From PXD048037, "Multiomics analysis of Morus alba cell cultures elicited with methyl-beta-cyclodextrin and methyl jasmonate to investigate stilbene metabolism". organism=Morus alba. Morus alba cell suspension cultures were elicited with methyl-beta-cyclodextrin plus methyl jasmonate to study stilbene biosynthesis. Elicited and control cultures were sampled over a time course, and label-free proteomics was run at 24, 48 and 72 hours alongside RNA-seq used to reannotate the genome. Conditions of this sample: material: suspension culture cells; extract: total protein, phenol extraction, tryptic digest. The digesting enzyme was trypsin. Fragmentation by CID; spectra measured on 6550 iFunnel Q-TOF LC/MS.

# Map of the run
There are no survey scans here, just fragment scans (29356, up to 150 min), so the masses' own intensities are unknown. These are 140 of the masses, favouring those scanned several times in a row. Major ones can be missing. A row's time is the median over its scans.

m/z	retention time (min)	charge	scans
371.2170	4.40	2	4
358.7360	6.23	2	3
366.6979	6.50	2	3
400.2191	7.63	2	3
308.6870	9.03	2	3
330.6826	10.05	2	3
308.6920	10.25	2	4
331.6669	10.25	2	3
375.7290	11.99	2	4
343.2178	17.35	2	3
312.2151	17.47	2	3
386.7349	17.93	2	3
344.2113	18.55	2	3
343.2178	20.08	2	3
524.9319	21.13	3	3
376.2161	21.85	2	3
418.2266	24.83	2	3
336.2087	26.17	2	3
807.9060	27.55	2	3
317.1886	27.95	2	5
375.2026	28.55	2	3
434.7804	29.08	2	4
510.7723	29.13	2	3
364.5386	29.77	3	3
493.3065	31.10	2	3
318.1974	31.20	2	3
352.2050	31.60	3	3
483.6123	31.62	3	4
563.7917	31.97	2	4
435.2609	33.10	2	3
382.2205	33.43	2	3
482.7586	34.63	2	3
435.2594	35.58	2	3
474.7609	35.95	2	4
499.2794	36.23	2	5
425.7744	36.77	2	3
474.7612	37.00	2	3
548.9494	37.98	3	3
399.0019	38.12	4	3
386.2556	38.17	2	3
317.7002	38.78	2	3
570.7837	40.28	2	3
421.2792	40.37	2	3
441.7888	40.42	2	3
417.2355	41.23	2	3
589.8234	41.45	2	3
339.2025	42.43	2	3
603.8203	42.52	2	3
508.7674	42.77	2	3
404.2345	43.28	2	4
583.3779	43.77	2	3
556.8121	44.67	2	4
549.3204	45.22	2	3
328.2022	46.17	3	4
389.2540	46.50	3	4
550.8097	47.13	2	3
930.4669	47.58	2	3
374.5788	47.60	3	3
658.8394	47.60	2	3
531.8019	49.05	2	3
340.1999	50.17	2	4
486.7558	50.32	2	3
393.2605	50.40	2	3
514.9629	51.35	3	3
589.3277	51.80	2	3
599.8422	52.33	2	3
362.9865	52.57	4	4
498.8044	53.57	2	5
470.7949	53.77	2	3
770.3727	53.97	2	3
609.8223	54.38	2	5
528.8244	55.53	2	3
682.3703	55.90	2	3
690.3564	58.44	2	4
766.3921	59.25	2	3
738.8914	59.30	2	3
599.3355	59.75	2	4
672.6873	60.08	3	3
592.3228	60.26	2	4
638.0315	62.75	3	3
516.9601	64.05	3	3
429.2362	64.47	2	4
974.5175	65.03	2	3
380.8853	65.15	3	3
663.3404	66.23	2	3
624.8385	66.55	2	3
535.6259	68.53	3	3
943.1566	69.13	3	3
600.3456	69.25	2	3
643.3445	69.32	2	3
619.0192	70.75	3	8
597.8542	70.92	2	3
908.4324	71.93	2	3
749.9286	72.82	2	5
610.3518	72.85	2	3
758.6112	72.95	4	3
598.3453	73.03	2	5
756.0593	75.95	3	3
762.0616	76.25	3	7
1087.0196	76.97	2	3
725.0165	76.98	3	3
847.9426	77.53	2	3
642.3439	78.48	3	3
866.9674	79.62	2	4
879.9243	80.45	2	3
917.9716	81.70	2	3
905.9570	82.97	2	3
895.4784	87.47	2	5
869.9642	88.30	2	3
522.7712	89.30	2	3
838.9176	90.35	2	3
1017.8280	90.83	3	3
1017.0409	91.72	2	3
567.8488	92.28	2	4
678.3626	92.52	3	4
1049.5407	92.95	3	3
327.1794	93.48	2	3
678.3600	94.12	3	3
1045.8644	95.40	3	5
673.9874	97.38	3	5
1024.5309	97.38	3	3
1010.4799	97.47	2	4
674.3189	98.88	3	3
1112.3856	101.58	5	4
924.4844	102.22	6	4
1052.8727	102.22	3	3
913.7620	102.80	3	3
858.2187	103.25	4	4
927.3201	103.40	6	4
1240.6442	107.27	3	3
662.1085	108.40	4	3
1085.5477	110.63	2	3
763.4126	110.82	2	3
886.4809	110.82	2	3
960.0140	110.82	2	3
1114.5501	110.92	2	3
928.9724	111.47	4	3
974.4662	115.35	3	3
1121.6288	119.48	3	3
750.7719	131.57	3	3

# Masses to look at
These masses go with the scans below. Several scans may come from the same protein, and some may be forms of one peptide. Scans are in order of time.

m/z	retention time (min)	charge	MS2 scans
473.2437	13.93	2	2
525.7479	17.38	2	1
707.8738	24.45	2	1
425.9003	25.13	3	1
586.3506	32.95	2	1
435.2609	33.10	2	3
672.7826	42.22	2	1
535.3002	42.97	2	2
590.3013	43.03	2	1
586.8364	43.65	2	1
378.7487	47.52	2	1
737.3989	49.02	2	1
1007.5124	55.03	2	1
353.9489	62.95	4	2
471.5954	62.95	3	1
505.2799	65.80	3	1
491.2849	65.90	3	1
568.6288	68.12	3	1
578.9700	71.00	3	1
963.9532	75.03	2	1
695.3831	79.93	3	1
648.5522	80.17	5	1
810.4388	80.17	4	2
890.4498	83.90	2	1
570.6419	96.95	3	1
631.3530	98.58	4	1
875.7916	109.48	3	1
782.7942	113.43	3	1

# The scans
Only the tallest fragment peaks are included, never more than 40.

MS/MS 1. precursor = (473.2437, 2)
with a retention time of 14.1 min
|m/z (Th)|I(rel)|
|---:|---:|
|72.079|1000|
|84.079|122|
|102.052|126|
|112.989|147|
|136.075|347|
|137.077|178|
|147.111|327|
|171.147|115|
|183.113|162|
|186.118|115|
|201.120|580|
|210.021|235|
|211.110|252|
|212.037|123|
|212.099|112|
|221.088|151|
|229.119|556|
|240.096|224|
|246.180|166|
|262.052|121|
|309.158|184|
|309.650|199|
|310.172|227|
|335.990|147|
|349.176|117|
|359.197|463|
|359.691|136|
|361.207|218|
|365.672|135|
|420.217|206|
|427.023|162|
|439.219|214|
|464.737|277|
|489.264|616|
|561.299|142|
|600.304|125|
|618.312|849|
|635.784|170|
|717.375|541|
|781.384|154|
Rank 1: EVVEQDVK, good
From: Monothiol glutaredoxin-S15 (L484_005131, W9QF66, Morus notabilis)
Interpreted peaks: immonium V = 72.079; y1 = 147.111; a2 = 201.120; b2-H2O = 211.110; b2 = 229.119; y2 = 246.180; b3-H2O = 310.172; y6(2+) = 359.197; y3 = 361.207; b4-H2O = 439.219; prec-NH3(2+) = 464.737; y4 = 489.264; y5-H2O = 600.304; y5 = 618.312; y6 = 717.375; b7-H2O = 781.384

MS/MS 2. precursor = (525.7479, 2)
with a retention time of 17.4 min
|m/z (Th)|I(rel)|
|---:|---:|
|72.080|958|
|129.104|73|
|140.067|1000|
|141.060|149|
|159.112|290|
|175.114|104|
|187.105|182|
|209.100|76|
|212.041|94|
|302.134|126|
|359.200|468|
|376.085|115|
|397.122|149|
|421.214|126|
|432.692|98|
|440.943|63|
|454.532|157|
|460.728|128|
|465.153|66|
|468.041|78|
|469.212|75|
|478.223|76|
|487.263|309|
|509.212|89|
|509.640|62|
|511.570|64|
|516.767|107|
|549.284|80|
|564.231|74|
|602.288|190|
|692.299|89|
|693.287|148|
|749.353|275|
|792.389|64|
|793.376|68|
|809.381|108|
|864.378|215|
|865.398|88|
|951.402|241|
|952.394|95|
Rank 1: VSDFDQPSR, firm
From: GDSL esterase/lipase (L484_027679, W9RCN6, Morus notabilis)
Interpreted peaks: immonium V = 72.080; a2 = 159.112; b2 = 187.105; b3 = 302.134; y3 = 359.200; y7(2+) = 432.692; y4 = 487.263; b5 = 564.231; y5 = 602.288; b6 = 692.299; y6 = 749.353; y7 = 864.378; y8 = 951.402

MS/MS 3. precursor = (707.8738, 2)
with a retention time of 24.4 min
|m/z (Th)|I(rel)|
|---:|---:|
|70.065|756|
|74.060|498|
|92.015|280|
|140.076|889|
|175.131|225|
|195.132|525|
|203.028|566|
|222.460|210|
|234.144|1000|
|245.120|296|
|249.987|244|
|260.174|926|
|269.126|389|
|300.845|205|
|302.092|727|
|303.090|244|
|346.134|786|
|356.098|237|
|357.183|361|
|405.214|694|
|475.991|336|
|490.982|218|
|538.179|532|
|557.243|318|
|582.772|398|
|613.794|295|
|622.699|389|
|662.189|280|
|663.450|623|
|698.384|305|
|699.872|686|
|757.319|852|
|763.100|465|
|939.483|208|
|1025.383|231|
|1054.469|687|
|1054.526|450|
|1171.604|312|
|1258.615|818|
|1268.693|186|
Rank 1: RAEQQLVNDVSR, good
From: Aspartate aminotransferase (L484_007268, W9S171, Morus notabilis)
Interpreted peaks: y2-NH3 = 245.120; b3 = 357.183; b8 = 939.483; b9 = 1054.526; y11 = 1258.615

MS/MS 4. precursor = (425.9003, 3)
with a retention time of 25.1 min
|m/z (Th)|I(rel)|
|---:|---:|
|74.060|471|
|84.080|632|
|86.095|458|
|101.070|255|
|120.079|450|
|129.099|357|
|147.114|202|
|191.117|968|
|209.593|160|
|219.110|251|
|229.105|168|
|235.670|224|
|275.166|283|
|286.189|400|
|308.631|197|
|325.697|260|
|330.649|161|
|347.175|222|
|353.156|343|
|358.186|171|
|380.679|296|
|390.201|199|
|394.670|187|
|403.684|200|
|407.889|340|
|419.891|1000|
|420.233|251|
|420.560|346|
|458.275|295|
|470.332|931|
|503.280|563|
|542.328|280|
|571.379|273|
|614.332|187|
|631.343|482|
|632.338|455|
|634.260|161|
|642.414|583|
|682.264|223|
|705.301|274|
Rank 1: SKDSSEATPLLK, good
From: Mitochondrial pyruvate carrier (L484_012453, W9R8X9, Morus notabilis)
Interpreted peaks: y1(2+) = 74.060; immonium K-NH3 = 84.080; immonium L/I = 86.095; y1 = 147.114; y4(2+) = 235.670; y5(2+) = 286.189; b6-H2O(2+) = 308.631; b7(2+) = 353.156; b8-H2O(2+) = 394.670; b8(2+) = 403.684; prec-H2O(3+) = 419.891; y4 = 470.332; y5 = 571.379; b6 = 634.260; y6 = 642.414; b7 = 705.301

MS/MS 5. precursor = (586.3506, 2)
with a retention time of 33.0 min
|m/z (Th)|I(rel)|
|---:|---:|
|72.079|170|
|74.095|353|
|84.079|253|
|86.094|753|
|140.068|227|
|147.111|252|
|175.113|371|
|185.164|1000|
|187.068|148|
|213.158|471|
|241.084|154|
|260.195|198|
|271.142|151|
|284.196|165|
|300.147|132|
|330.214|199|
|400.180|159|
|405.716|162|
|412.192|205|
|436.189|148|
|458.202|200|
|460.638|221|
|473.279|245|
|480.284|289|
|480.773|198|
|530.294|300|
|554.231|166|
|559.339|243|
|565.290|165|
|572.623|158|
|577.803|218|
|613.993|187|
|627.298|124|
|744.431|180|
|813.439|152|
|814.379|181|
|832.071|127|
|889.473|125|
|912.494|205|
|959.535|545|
Rank 1: LVAEKEELLK, good
From: Mitochondrial pyruvate carrier (L484_012453, W9R8X9, Morus notabilis)
Interpreted peaks: immonium V = 72.079; immonium K-NH3 = 84.079; immonium L/I = 86.094; y1 = 147.111; a2 = 185.164; b2 = 213.158; y2 = 260.195; b3 = 284.196; b8 = 912.494; y8 = 959.535

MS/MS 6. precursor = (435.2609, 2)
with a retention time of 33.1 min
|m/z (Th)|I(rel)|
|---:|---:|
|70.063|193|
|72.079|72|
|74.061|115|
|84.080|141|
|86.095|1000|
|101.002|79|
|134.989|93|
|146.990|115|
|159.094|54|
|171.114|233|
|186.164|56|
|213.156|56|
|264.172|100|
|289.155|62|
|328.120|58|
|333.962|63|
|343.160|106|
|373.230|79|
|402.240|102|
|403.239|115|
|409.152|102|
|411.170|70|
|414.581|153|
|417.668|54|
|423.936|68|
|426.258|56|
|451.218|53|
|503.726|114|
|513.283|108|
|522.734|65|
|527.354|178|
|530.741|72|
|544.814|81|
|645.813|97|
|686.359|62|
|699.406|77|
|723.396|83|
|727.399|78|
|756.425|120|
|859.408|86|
Rank 1: LGGDPIIGK, good
From: Folic acid synthesis protein fol1 (L484_026448, W9QNY5, Morus notabilis)
Interpreted peaks: immonium P = 70.063; immonium K-NH3 = 84.080; immonium L/I = 86.095; b2 = 171.114; b4 = 343.160; prec-H2O(2+) = 426.258; y5 = 527.354; y7 = 699.406; b8 = 723.396; y8 = 756.425

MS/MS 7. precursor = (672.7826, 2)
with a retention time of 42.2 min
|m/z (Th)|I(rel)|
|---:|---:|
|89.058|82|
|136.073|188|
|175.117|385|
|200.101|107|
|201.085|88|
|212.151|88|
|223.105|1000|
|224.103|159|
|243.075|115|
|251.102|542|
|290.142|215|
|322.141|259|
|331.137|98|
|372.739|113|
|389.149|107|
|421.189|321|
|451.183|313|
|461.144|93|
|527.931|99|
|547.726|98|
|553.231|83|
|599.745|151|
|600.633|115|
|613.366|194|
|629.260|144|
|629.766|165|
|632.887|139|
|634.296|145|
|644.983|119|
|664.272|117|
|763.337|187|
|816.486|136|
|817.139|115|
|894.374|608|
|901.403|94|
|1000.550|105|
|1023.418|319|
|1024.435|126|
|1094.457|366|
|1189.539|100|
Rank 1: SYAEMENVMDR, firm
From: Mitochondrial pyruvate carrier (L484_012453, W9R8X9, Morus notabilis)
Interpreted peaks: immonium Y = 136.073; y1 = 175.117; internal AE = 201.085; a2 = 223.105; b2 = 251.102; y2 = 290.142; b3 = 322.141; y3 = 421.189; b4 = 451.183; y9(2+) = 547.726; y10(2+) = 629.260; y10(2+)+i = 629.766; y5 = 634.296; prec-NH3(2+) = 664.272; y6 = 763.337; y7 = 894.374; y8 = 1023.418; y9 = 1094.457

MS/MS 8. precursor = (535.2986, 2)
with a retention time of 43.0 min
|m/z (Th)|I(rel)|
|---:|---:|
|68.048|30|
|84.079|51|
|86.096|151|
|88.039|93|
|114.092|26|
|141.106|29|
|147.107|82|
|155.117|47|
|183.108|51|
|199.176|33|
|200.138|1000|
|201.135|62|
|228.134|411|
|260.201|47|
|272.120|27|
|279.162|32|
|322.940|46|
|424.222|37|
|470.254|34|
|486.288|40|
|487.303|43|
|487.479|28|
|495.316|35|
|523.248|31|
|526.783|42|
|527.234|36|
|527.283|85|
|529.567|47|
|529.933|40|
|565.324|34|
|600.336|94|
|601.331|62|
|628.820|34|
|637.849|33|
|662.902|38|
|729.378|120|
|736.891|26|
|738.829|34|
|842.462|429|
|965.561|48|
Rank 1: NILENPELK, firm
From: Monothiol glutaredoxin-S15 (L484_005131, W9QF66, Morus notabilis)
Interpreted peaks: immonium L/I = 86.096; a2 = 200.138; b2 = 228.134; y4 = 486.288; prec-NH3(2+) = 526.783; y5 = 600.336; y6 = 729.378; y7 = 842.462

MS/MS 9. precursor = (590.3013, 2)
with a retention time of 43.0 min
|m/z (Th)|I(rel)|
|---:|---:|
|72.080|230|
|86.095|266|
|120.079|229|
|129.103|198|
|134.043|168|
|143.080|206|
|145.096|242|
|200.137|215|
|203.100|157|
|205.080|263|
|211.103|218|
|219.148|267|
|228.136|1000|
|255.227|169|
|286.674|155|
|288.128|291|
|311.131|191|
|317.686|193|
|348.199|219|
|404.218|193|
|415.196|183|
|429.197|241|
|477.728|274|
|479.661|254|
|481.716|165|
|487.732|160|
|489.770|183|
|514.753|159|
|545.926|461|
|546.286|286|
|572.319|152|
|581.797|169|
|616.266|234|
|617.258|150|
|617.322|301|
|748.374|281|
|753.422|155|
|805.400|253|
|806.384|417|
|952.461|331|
Rank 1: LNFGMAAEQAK, good
From: Putative 3,4-dihydroxy-2-butanone kinase (L484_011342, W9R970, Morus notabilis)
Interpreted peaks: immonium L/I = 86.095; immonium F = 120.079; y1-H2O = 129.103; a2 = 200.137; b2 = 228.136; b4-NH3 = 415.196; y5 = 546.286; prec-NH3(2+) = 581.797; y6 = 617.322; y7 = 748.374; y8 = 805.400; y9 = 952.461

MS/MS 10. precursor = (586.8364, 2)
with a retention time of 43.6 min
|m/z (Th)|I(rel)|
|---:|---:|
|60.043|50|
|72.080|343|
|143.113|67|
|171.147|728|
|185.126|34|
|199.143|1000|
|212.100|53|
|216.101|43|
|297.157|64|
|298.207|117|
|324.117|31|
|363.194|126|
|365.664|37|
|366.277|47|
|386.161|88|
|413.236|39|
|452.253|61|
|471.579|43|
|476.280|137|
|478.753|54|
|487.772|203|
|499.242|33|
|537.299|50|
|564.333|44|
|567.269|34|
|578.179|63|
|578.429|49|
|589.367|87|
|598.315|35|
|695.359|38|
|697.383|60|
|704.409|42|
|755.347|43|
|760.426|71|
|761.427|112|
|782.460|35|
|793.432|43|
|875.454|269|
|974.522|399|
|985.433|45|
Rank 1: VVVDGNLITSR, firm
From: DJ-1/PfpI domain-containing protein (L484_018673, W9S9W0, Morus notabilis)
Interpreted peaks: immonium S = 60.043; immonium V = 72.080; a2 = 171.147; b2 = 199.143; b3 = 298.207; y3 = 363.194; b4 = 413.236; b5-H2O = 452.253; y4 = 476.280; y9-H2O(2+) = 478.753; y10(2+) = 537.299; b6-NH3 = 567.269; y5 = 589.367; b7 = 697.383; y7 = 760.426; b8-NH3 = 793.432; y8 = 875.454; y9 = 974.522

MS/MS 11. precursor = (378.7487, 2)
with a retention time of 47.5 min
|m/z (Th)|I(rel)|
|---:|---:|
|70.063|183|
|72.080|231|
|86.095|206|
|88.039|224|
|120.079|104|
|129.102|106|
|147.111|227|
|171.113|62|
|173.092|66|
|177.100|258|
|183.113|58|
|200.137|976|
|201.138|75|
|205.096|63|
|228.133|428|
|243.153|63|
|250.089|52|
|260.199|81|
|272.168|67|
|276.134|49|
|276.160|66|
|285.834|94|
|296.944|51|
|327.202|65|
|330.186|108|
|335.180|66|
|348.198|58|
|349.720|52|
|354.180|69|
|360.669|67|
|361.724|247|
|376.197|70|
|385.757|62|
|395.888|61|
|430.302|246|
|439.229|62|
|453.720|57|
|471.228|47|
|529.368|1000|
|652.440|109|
Rank 1: NIVGILK, fair
From: U6 snRNA-associated Sm-like protein LSm8 (LSM8, W9QJF6, Morus notabilis), if the peptide is right
Interpreted peaks: immonium V = 72.080; immonium L/I = 86.095; y1-H2O = 129.102; y1 = 147.111; internal GI = 171.113; a2 = 200.137; b2 = 228.133; y2 = 260.199; b3 = 327.202; y4 = 430.302; y5 = 529.368

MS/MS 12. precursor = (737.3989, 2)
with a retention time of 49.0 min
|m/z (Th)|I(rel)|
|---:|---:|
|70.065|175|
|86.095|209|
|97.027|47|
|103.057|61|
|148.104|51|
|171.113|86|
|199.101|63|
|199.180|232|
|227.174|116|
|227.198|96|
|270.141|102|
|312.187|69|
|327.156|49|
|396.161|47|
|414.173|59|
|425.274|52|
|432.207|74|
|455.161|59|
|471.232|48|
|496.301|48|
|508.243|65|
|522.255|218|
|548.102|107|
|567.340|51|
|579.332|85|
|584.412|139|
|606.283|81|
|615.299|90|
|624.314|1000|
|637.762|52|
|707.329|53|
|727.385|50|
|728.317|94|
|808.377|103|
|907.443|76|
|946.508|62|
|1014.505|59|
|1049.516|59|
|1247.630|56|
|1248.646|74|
Rank 1: LLPTAAVTANPDYK, good
From: Putative uridine kinase (L484_012564, W9QCL4, Morus notabilis)
Interpreted peaks: immonium P = 70.065; immonium L/I = 86.095; internal AV = 171.113; a2 = 199.180; b2 = 227.174; internal PTA = 270.141; internal LPT = 312.187; b4 = 425.274; b5 = 496.301; y4 = 522.255; b6 = 567.340; y12-H2O(2+) = 615.299; y12(2+) = 624.314; y6 = 707.329; y7 = 808.377; y8 = 907.443; y10 = 1049.516; y12 = 1247.630

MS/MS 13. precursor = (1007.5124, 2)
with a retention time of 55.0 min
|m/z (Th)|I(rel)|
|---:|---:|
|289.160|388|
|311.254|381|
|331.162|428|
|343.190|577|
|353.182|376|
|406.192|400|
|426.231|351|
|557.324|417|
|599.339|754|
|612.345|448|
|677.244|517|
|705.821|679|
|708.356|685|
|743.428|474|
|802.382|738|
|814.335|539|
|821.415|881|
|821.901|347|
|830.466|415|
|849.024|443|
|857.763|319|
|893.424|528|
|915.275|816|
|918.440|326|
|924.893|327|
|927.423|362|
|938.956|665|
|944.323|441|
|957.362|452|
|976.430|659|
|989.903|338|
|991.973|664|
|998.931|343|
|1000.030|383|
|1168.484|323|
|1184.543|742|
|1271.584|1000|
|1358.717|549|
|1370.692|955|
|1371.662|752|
Rank 1: LSTASAIVSGTVLGTHDDNR, good
From: Leucine aminopeptidase 3 (L484_002874, W9RX96, Morus notabilis)
Interpreted peaks: y2 = 289.160; internal TASA = 331.162; b8 = 743.428; y7 = 814.335; y16(2+) = 821.415; b9 = 830.466; y8 = 927.423; y11 = 1184.543; y12 = 1271.584; y13 = 1370.692

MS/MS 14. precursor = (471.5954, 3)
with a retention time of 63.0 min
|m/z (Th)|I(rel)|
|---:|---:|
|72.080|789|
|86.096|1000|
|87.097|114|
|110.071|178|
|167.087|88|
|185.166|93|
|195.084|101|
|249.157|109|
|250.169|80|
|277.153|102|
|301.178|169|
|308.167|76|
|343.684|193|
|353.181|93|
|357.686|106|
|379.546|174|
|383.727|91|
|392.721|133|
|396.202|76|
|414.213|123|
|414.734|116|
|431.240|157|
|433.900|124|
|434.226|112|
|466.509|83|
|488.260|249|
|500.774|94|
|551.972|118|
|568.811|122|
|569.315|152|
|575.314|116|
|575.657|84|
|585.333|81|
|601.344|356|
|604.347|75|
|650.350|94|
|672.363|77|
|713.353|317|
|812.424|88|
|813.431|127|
Rank 1: LYHLDAVLGHFK, firm
From: Glutathione S-transferase (L484_025426, W9RCX8, Morus notabilis)
Interpreted peaks: immonium V = 72.080; immonium L/I = 86.096; immonium H = 110.071; a2 = 249.157; b2 = 277.153; y5(2+) = 301.178; y10(3+) = 379.546; b3-H2O = 396.202; b3 = 414.213; y3 = 431.240; y11(3+) = 433.900; y4 = 488.260; y10(2+) = 568.811; y10(2+)+i = 569.315; y5 = 601.344; y11(2+) = 650.350; b6 = 713.353; b7 = 812.424

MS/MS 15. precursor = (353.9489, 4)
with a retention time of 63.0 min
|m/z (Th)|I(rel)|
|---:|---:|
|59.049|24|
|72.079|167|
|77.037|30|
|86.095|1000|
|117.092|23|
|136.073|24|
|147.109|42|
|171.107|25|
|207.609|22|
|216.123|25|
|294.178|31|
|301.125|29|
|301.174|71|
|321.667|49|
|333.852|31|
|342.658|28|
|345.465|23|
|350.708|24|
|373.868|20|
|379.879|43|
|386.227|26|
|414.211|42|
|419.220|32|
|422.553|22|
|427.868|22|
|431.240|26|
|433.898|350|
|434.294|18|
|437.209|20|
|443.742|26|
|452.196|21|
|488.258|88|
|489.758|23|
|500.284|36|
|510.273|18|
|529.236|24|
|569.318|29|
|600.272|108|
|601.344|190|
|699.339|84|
The same neutral mass as scan 14, in a different charge state and at about the same time. Recurring here: that scan's b3, y3, y4, y5, y5(2+) and y11(3+).
Rank 1: LYHLDAVLGHFK, firm
From: Glutathione S-transferase (L484_025426, W9RCX8, Morus notabilis)
Interpreted peaks: immonium V = 72.079; immonium L/I = 86.095; immonium Y = 136.073; b3(2+) = 207.609; y3(2+) = 216.123; y2 = 294.178; internal YH = 301.125; y5(2+) = 301.174; b5(2+) = 321.667; y9(3+) = 333.852; y6(2+) = 350.708; b10(3+) = 373.868; y7(2+) = 386.227; b3 = 414.211; y3 = 431.240; y11(3+) = 433.898; internal HLDA = 437.209; y8(2+) = 443.742; y4 = 488.258; y9(2+) = 500.284; internal YHLD = 529.236; y5 = 601.344

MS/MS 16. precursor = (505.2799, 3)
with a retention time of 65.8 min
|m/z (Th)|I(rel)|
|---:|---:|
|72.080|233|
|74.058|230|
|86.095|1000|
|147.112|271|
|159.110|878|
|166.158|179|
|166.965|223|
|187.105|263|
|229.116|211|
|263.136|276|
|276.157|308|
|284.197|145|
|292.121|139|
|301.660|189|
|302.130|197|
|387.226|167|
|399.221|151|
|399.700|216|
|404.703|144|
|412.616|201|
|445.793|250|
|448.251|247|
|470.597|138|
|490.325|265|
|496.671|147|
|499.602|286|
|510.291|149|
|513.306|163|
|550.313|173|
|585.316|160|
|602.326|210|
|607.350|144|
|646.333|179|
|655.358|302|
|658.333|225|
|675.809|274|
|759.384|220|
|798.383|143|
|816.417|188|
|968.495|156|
Rank 1: SVDILGLGTGPEVEK, good
From: Leucine aminopeptidase 3 (L484_002874, W9RX96, Morus notabilis)
Interpreted peaks: immonium V = 72.080; immonium L/I = 86.095; y1 = 147.112; a2 = 159.110; b2 = 187.105; internal DI = 229.116; y2 = 276.157; internal ILG = 284.197; b3 = 302.130; internal DILG = 399.221; y8-H2O(2+) = 399.700; prec-NH3(3+) = 499.602; b5-H2O = 510.291; y11(2+) = 550.313; b6 = 585.316; y13-H2O(2+) = 655.358; y6 = 658.333; y7 = 759.384; y8-H2O = 798.383; y8 = 816.417; y10-H2O = 968.495

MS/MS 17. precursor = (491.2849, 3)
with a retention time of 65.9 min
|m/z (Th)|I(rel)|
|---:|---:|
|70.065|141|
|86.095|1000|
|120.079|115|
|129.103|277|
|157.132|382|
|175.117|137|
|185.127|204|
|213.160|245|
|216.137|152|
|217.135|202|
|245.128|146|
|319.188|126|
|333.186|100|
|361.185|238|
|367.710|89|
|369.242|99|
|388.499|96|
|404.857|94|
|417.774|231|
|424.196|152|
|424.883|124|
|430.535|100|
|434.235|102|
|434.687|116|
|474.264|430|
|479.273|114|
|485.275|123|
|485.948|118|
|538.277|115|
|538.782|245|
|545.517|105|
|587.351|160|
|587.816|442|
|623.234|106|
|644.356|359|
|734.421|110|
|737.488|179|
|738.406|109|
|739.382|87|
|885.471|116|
Rank 1: SKPGGLPTFLLADR, good
From: Vacuolar-sorting receptor 1 (L484_013979, W9RG58, Morus notabilis)
Interpreted peaks: immonium P = 70.065; immonium L/I = 86.095; immonium F = 120.079; internal LA-CO = 157.132; y1 = 175.117; internal LA = 185.127; b2 = 216.137; b7(2+) = 319.188; y3 = 361.185; y6(2+) = 367.710; b9-H2O(2+) = 434.235; y4 = 474.264; prec-H2O(3+) = 485.275; y5 = 587.351; y6 = 734.421; b8 = 738.406; b9 = 885.471

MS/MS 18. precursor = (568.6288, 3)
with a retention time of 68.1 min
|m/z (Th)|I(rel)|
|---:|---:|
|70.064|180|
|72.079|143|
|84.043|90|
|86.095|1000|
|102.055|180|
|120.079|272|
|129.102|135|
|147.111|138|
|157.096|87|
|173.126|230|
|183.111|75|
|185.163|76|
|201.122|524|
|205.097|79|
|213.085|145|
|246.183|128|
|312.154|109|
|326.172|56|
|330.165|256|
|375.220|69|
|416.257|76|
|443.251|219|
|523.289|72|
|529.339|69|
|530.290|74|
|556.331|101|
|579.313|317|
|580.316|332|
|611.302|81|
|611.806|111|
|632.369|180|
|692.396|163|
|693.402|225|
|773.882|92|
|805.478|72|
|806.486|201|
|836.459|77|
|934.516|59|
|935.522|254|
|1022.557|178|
Rank 1: GVPDLPQC[+57.0215]GFSSLAVR picked at isotope +1, tentative
From: Monothiol glutaredoxin-S15 (L484_005131, W9QF66, Morus notabilis), if the peptide is right
Interpreted peaks: immonium P = 70.064; immonium V = 72.079; immonium Q-NH3 = 84.043; immonium L/I = 86.095; immonium F = 120.079; a2 = 129.102; b2 = 157.096; internal VPD = 312.154; internal PDL = 326.172; b6 = 579.313; b6+i = 580.316; y11(2+) = 611.302; y11(2+)+i = 611.806; y6 = 632.369; y14(2+) = 773.882; y8 = 836.459

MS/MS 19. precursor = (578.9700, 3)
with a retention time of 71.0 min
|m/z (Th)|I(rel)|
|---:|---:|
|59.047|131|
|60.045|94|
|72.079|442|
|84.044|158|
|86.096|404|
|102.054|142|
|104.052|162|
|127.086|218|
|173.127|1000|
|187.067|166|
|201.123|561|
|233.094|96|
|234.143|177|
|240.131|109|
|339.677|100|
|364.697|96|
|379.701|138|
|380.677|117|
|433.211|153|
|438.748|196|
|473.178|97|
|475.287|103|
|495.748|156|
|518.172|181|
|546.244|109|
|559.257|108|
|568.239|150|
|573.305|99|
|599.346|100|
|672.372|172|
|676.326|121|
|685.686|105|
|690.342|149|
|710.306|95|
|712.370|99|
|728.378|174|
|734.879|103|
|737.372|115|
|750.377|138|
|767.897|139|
Rank 1: SLLEGVEMTEK[+43.0058]QLSK, speculative; else SLLEGVEMTEKQLSK[+43.0058], speculative
The fragments leave the site open.
From: Mitochondrial pyruvate carrier (L484_012453, W9R8X9, Morus notabilis), if the peptide is right
Interpreted peaks (first sequence): a1 = 60.045; immonium V = 72.079; immonium E-H2O = 84.044; immonium L/I = 86.096; immonium E = 102.054; immonium M = 104.052; a2 = 173.127; b2 = 201.123; internal MT = 233.094; y2 = 234.143; y6-NH3(2+) = 379.701; y7(2+) = 438.748; y4 = 475.287; y8-NH3(2+) = 495.748; prec-NH3(3+) = 573.305; b6 = 599.346; b7 = 728.378; y13(2+) = 767.897

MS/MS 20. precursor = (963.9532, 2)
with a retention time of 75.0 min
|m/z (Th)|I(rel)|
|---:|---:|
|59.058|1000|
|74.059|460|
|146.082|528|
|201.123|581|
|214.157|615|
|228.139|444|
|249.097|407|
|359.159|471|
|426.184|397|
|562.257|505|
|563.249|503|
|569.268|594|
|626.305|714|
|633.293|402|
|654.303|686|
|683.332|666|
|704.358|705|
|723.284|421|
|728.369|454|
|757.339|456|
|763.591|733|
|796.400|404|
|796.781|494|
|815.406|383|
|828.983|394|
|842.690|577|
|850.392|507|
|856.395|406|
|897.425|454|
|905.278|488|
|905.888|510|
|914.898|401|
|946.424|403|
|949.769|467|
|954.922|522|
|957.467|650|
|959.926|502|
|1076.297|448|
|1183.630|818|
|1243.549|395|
Rank 1: VQWMHIDMAGPVWNDK, good
From: Leucine aminopeptidase 3 (L484_002874, W9RX96, Morus notabilis)
Interpreted peaks: y3-NH3 = 359.159; y4 = 562.257; b12(2+) = 683.332; y13(2+) = 757.339; y7 = 815.406; y14(2+) = 850.392; y15-NH3(2+) = 905.888

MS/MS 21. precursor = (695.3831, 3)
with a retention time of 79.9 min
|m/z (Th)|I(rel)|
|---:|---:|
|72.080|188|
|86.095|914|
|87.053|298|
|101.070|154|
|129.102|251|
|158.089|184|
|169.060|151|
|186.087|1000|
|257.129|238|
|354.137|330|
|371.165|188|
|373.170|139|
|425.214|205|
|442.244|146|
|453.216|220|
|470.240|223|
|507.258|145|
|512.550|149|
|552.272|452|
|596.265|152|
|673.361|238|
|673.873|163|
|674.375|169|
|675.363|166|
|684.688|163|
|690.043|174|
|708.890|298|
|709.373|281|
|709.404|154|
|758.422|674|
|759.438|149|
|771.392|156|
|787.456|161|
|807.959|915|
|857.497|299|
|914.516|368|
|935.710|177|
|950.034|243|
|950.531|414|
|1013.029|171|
Rank 1: ANANVVVASVEDKLEIVASR, good
From: DJ-1/PfpI domain-containing protein (L484_018673, W9S9W0, Morus notabilis)
Interpreted peaks: immonium V = 72.080; immonium L/I = 86.095; b2-NH3 = 169.060; b2 = 186.087; b3 = 257.129; b4-NH3 = 354.137; b4 = 371.165; internal EDK = 373.170; a5 = 442.244; b5-NH3 = 453.216; b5 = 470.240; b6-NH3 = 552.272; y12(2+) = 673.361; y6 = 674.375; y13(2+) = 708.890; y14(2+) = 758.422; y7 = 787.456; y15(2+) = 807.959; y16(2+) = 857.497; y17(2+) = 914.516; y18(2+) = 950.034; y18(2+)+i = 950.531

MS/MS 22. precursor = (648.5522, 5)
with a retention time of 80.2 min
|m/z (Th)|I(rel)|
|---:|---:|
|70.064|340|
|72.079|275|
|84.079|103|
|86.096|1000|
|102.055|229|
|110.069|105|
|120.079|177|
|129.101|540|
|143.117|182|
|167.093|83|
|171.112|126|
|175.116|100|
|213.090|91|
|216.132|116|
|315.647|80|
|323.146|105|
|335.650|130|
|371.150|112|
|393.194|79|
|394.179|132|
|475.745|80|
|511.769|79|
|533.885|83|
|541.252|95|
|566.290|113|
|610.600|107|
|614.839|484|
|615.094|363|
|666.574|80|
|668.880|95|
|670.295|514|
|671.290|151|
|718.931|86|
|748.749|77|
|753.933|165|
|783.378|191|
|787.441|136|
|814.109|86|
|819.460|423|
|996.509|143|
Rank 1: HNAAFELPDASKPPGTVAIVLKPGYVLYDR, good
From: Mitochondrial pyruvate carrier (L484_012453, W9R8X9, Morus notabilis)
Interpreted peaks: immonium P = 70.064; immonium V = 72.079; immonium L/I = 86.096; immonium E = 102.055; immonium H = 110.069; immonium F = 120.079; internal VA-CO = 143.117; internal VA = 171.112; y1 = 175.116; internal SK = 216.132; b3 = 323.146; b6(2+) = 335.650; b4 = 394.179; b5 = 541.252; y4 = 566.290; b6 = 670.295; y21(3+) = 748.749; y13(2+) = 753.933; b7 = 783.378; y23(3+) = 819.460

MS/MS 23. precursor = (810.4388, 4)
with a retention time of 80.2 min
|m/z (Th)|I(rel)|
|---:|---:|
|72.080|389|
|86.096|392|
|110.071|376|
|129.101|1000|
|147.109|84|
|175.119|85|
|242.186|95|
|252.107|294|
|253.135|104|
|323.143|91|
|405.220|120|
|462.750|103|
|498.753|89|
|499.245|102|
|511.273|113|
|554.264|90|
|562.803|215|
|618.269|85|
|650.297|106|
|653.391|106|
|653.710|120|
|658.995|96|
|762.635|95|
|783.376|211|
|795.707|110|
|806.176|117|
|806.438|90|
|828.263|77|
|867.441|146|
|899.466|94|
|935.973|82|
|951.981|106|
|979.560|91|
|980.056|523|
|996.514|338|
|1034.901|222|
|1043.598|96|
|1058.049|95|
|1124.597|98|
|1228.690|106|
The same neutral mass as scan 22, at another charge and at about the same time. The peaks in common include that scan's b3, b7 and y1.
Rank 1: HNAAFELPDASKPPGTVAIVLKPGYVLYDR, tentative
From: Mitochondrial pyruvate carrier (L484_012453, W9R8X9, Morus notabilis), if the peptide is right
Interpreted peaks: immonium V = 72.080; immonium L/I = 86.096; immonium H = 110.071; y1 = 175.119; b2 = 252.107; b3 = 323.143; b7 = 783.376; prec-NH3(4+) = 806.176; y7-H2O = 867.441; y18(2+) = 979.560; y19(2+) = 1043.598; y23(2+) = 1228.690

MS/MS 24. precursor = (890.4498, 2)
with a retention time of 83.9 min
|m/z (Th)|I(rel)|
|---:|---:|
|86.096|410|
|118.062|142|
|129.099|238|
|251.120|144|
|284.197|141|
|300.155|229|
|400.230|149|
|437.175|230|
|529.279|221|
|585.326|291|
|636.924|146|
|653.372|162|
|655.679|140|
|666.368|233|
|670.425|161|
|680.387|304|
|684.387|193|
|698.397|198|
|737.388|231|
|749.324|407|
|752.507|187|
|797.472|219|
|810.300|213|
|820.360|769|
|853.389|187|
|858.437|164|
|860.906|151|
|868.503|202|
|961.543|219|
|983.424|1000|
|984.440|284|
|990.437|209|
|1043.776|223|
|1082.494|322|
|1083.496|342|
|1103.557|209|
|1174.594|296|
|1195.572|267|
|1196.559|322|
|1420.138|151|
Rank 1: LTLADALVYACNQGAEK, good
From: Leucine aminopeptidase 3 (L484_002874, W9RX96, Morus notabilis)
Interpreted peaks: immonium L/I = 86.096; internal ALV = 284.197; internal LAD = 300.155; b6 = 585.326; b7-H2O = 680.387; b7 = 698.397; y7 = 749.324; b8 = 797.472; y8 = 820.360; y9 = 983.424; y10 = 1082.494; y10+i = 1083.496; y11 = 1195.572

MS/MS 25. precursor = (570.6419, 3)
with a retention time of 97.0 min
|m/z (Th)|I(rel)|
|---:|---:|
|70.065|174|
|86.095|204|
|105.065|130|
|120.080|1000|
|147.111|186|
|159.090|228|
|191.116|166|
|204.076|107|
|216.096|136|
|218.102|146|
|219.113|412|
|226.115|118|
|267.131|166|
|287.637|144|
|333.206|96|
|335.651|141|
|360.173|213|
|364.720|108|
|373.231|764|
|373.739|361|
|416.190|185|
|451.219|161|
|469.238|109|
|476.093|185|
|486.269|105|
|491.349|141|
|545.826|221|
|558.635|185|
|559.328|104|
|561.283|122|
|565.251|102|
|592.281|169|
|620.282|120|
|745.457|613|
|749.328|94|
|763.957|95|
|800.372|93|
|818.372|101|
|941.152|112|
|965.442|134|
Rank 1: AFSQWPTFPQIFIK, good
From: Monothiol glutaredoxin-S15 (L484_005131, W9QF66, Morus notabilis)
Interpreted peaks: immonium P = 70.065; immonium L/I = 86.095; immonium F = 120.080; y1 = 147.111; immonium W = 159.090; a2 = 191.116; internal SQ = 216.096; b2 = 219.113; y6-NH3(2+) = 364.720; y6(2+) = 373.231; b4-H2O = 416.190; internal FPQI = 486.269; y9(2+) = 545.826; a5 = 592.281; b5 = 620.282; y6 = 745.457; b7-H2O = 800.372; b7 = 818.372; b8 = 965.442

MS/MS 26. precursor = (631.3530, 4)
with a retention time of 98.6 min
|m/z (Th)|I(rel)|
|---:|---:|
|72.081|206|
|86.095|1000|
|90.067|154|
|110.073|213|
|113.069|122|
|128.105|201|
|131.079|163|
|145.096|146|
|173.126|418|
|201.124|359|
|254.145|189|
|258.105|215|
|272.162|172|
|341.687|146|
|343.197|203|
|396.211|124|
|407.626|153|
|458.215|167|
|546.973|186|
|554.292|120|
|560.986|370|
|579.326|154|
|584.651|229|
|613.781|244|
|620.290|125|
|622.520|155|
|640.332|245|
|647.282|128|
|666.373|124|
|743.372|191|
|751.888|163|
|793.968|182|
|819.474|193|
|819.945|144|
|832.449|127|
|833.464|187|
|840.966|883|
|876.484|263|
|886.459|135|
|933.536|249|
Rank 1: VTAADLSLAPK[+43.0058]LYHLDAVLGHFK, speculative; else VTAADLSLAPKLYHLDAVLGHFK[+43.0058], speculative
The fragments leave the site open.
From: Glutathione S-transferase (L484_025426, W9RCX8, Morus notabilis), if the peptide is right
Interpreted peaks (first sequence): immonium V = 72.081; immonium L/I = 86.095; immonium H = 110.073; a2 = 173.126; b2 = 201.124; b3-H2O = 254.145; b3 = 272.162; b4 = 343.197; y14(3+) = 560.986; b16(3+) = 584.651; b7-H2O = 640.332; y14-NH3(2+) = 832.449; y14(2+) = 840.966; b16(2+) = 876.484

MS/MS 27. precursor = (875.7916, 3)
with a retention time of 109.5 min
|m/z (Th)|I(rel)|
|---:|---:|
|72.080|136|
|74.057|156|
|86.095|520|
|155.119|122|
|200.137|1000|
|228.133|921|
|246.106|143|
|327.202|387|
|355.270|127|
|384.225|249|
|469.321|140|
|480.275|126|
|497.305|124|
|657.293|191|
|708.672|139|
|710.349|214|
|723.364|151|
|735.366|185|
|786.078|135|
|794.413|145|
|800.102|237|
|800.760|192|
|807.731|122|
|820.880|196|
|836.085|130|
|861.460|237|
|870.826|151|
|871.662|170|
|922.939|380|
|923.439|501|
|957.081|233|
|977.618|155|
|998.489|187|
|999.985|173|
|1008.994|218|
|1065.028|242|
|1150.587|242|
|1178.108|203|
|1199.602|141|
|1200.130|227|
Rank 1: NIVGILK[+43.0058]GFDQATNIILDESHER, tentative
From: U6 snRNA-associated Sm-like protein LSm8 (LSM8, W9QJF6, Morus notabilis), if the peptide is right
Interpreted peaks: immonium V = 72.080; immonium L/I = 86.095; a2 = 200.137; b2 = 228.133; b3 = 327.202; b4 = 384.225; b5-NH3 = 480.275; b5 = 497.305; y5 = 657.293; y16(2+) = 922.939; y16(2+)+i = 923.439; y8 = 998.489; y17-NH3(2+) = 999.985; y18(2+) = 1065.028; y21(2+) = 1199.602

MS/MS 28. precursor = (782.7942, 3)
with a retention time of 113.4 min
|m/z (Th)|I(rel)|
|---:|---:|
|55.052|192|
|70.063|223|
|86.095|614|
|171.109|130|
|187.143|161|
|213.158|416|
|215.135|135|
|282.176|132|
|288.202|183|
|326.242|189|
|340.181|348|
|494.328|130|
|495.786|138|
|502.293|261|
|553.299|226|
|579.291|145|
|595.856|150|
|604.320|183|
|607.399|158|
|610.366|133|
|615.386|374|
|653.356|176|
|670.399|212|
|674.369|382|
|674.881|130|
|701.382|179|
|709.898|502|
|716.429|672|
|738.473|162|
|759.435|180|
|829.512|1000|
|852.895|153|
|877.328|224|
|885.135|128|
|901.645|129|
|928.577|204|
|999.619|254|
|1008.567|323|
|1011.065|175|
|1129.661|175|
Rank 1: VLLPIANGTEPIEAVITIDVLR, good
From: DJ-1/PfpI domain-containing protein (L484_018673, W9S9W0, Morus notabilis)
Interpreted peaks: immonium P = 70.063; immonium L/I = 86.095; b2 = 213.158; y2 = 288.202; b3 = 326.242; y4 = 502.293; y5 = 615.386; y6 = 716.429; y7 = 829.512; y8 = 928.577; y9 = 999.619; b10 = 1008.567; y19(2+) = 1011.065

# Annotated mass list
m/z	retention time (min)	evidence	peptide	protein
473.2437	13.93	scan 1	EVVEQDVK	Monothiol glutaredoxin-S15 (W9QF66)
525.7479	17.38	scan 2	VSDFDQPSR	GDSL esterase/lipase (W9RCN6)
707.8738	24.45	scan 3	RAEQQLVNDVSR	Aspartate aminotransferase (W9S171)
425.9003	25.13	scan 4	SKDSSEATPLLK	Mitochondrial pyruvate carrier (W9R8X9)
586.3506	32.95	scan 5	LVAEKEELLK	Mitochondrial pyruvate carrier (W9R8X9)
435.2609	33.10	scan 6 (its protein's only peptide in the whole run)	LGGDPIIGK	Folic acid synthesis protein fol1 (W9QNY5) (rests on one peptide)
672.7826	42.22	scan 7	SYAEMENVMDR	Mitochondrial pyruvate carrier (W9R8X9)
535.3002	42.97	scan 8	NILENPELK	Monothiol glutaredoxin-S15 (W9QF66)
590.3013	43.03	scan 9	LNFGMAAEQAK	Putative 3,4-dihydroxy-2-butanone kinase (W9R970)
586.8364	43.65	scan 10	VVVDGNLITSR	DJ-1/PfpI domain-containing protein (W9S9W0)
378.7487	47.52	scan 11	NIVGILK (uncertain)	LSM8, if the peptide is right
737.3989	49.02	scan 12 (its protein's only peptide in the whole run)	LLPTAAVTANPDYK	Putative uridine kinase (W9QCL4) (rests on one peptide)
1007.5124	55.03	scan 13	LSTASAIVSGTVLGTHDDNR	Leucine aminopeptidase 3 (W9RX96)
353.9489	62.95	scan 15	LYHLDAVLGHFK	Glutathione S-transferase (W9RCX8)
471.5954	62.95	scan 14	LYHLDAVLGHFK	Glutathione S-transferase (W9RCX8)
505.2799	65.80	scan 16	SVDILGLGTGPEVEK	Leucine aminopeptidase 3 (W9RX96)
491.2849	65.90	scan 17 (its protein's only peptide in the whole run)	SKPGGLPTFLLADR	Vacuolar-sorting receptor 1 (W9RG58) (rests on one peptide)
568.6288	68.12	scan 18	GVPDLPQC[+57.0215]GFSSLAVR picked at isotope +1 (uncertain)	Monothiol glutaredoxin-S15 (W9QF66), if the peptide is right
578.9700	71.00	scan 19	SLLEGVEMTEK[+43.0058]QLSK (only a guess)	Mitochondrial pyruvate carrier (W9R8X9), if the peptide is right
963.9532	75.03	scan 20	VQWMHIDMAGPVWNDK	Leucine aminopeptidase 3 (W9RX96)
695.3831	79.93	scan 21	ANANVVVASVEDKLEIVASR	DJ-1/PfpI domain-containing protein (W9S9W0)
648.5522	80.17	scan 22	HNAAFELPDASKPPGTVAIVLKPGYVLYDR	Mitochondrial pyruvate carrier (W9R8X9)
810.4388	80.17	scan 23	HNAAFELPDASKPPGTVAIVLKPGYVLYDR (uncertain)	Mitochondrial pyruvate carrier (W9R8X9), if the peptide is right
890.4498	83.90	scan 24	LTLADALVYACNQGAEK	Leucine aminopeptidase 3 (W9RX96)
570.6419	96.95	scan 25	AFSQWPTFPQIFIK	Monothiol glutaredoxin-S15 (W9QF66)
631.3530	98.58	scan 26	VTAADLSLAPK[+43.0058]LYHLDAVLGHFK (only a guess)	Glutathione S-transferase (W9RCX8), if the peptide is right
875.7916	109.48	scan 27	NIVGILK[+43.0058]GFDQATNIILDESHER (only a guess)	LSM8, if the peptide is right
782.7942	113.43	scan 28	VLLPIANGTEPIEAVITIDVLR	DJ-1/PfpI domain-containing protein (W9S9W0)

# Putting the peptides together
- Scans 1, 8 and 25: 3 peptides of Monothiol glutaredoxin-S15 (L484_005131, W9QF66, Morus notabilis). These scans cover residues 64-71, 109-117 and 122-135 of its 201 residues. Scan 18 may belong here too.
- Scans 4, 5, 7 and 22: 4 peptides of Mitochondrial pyruvate carrier (L484_012453, W9R8X9, Morus notabilis). These scans cover residues 228-237, 253-263, 307-318 and 355-384 of its 405 residues. Scans 19 and 23 may belong here too.
- Scans 10, 21 and 28: 3 peptides of DJ-1/PfpI domain-containing protein (L484_018673, W9S9W0, Morus notabilis). These scans cover residues 8-29, 237-256 and 351-361 of its 395 residues.
- Scans 13, 16, 20 and 24: 4 peptides of Leucine aminopeptidase 3 (L484_002874, W9RX96, Morus notabilis). These scans cover residues 205-224, 236-250, 438-454 and 543-558 of its 579 residues.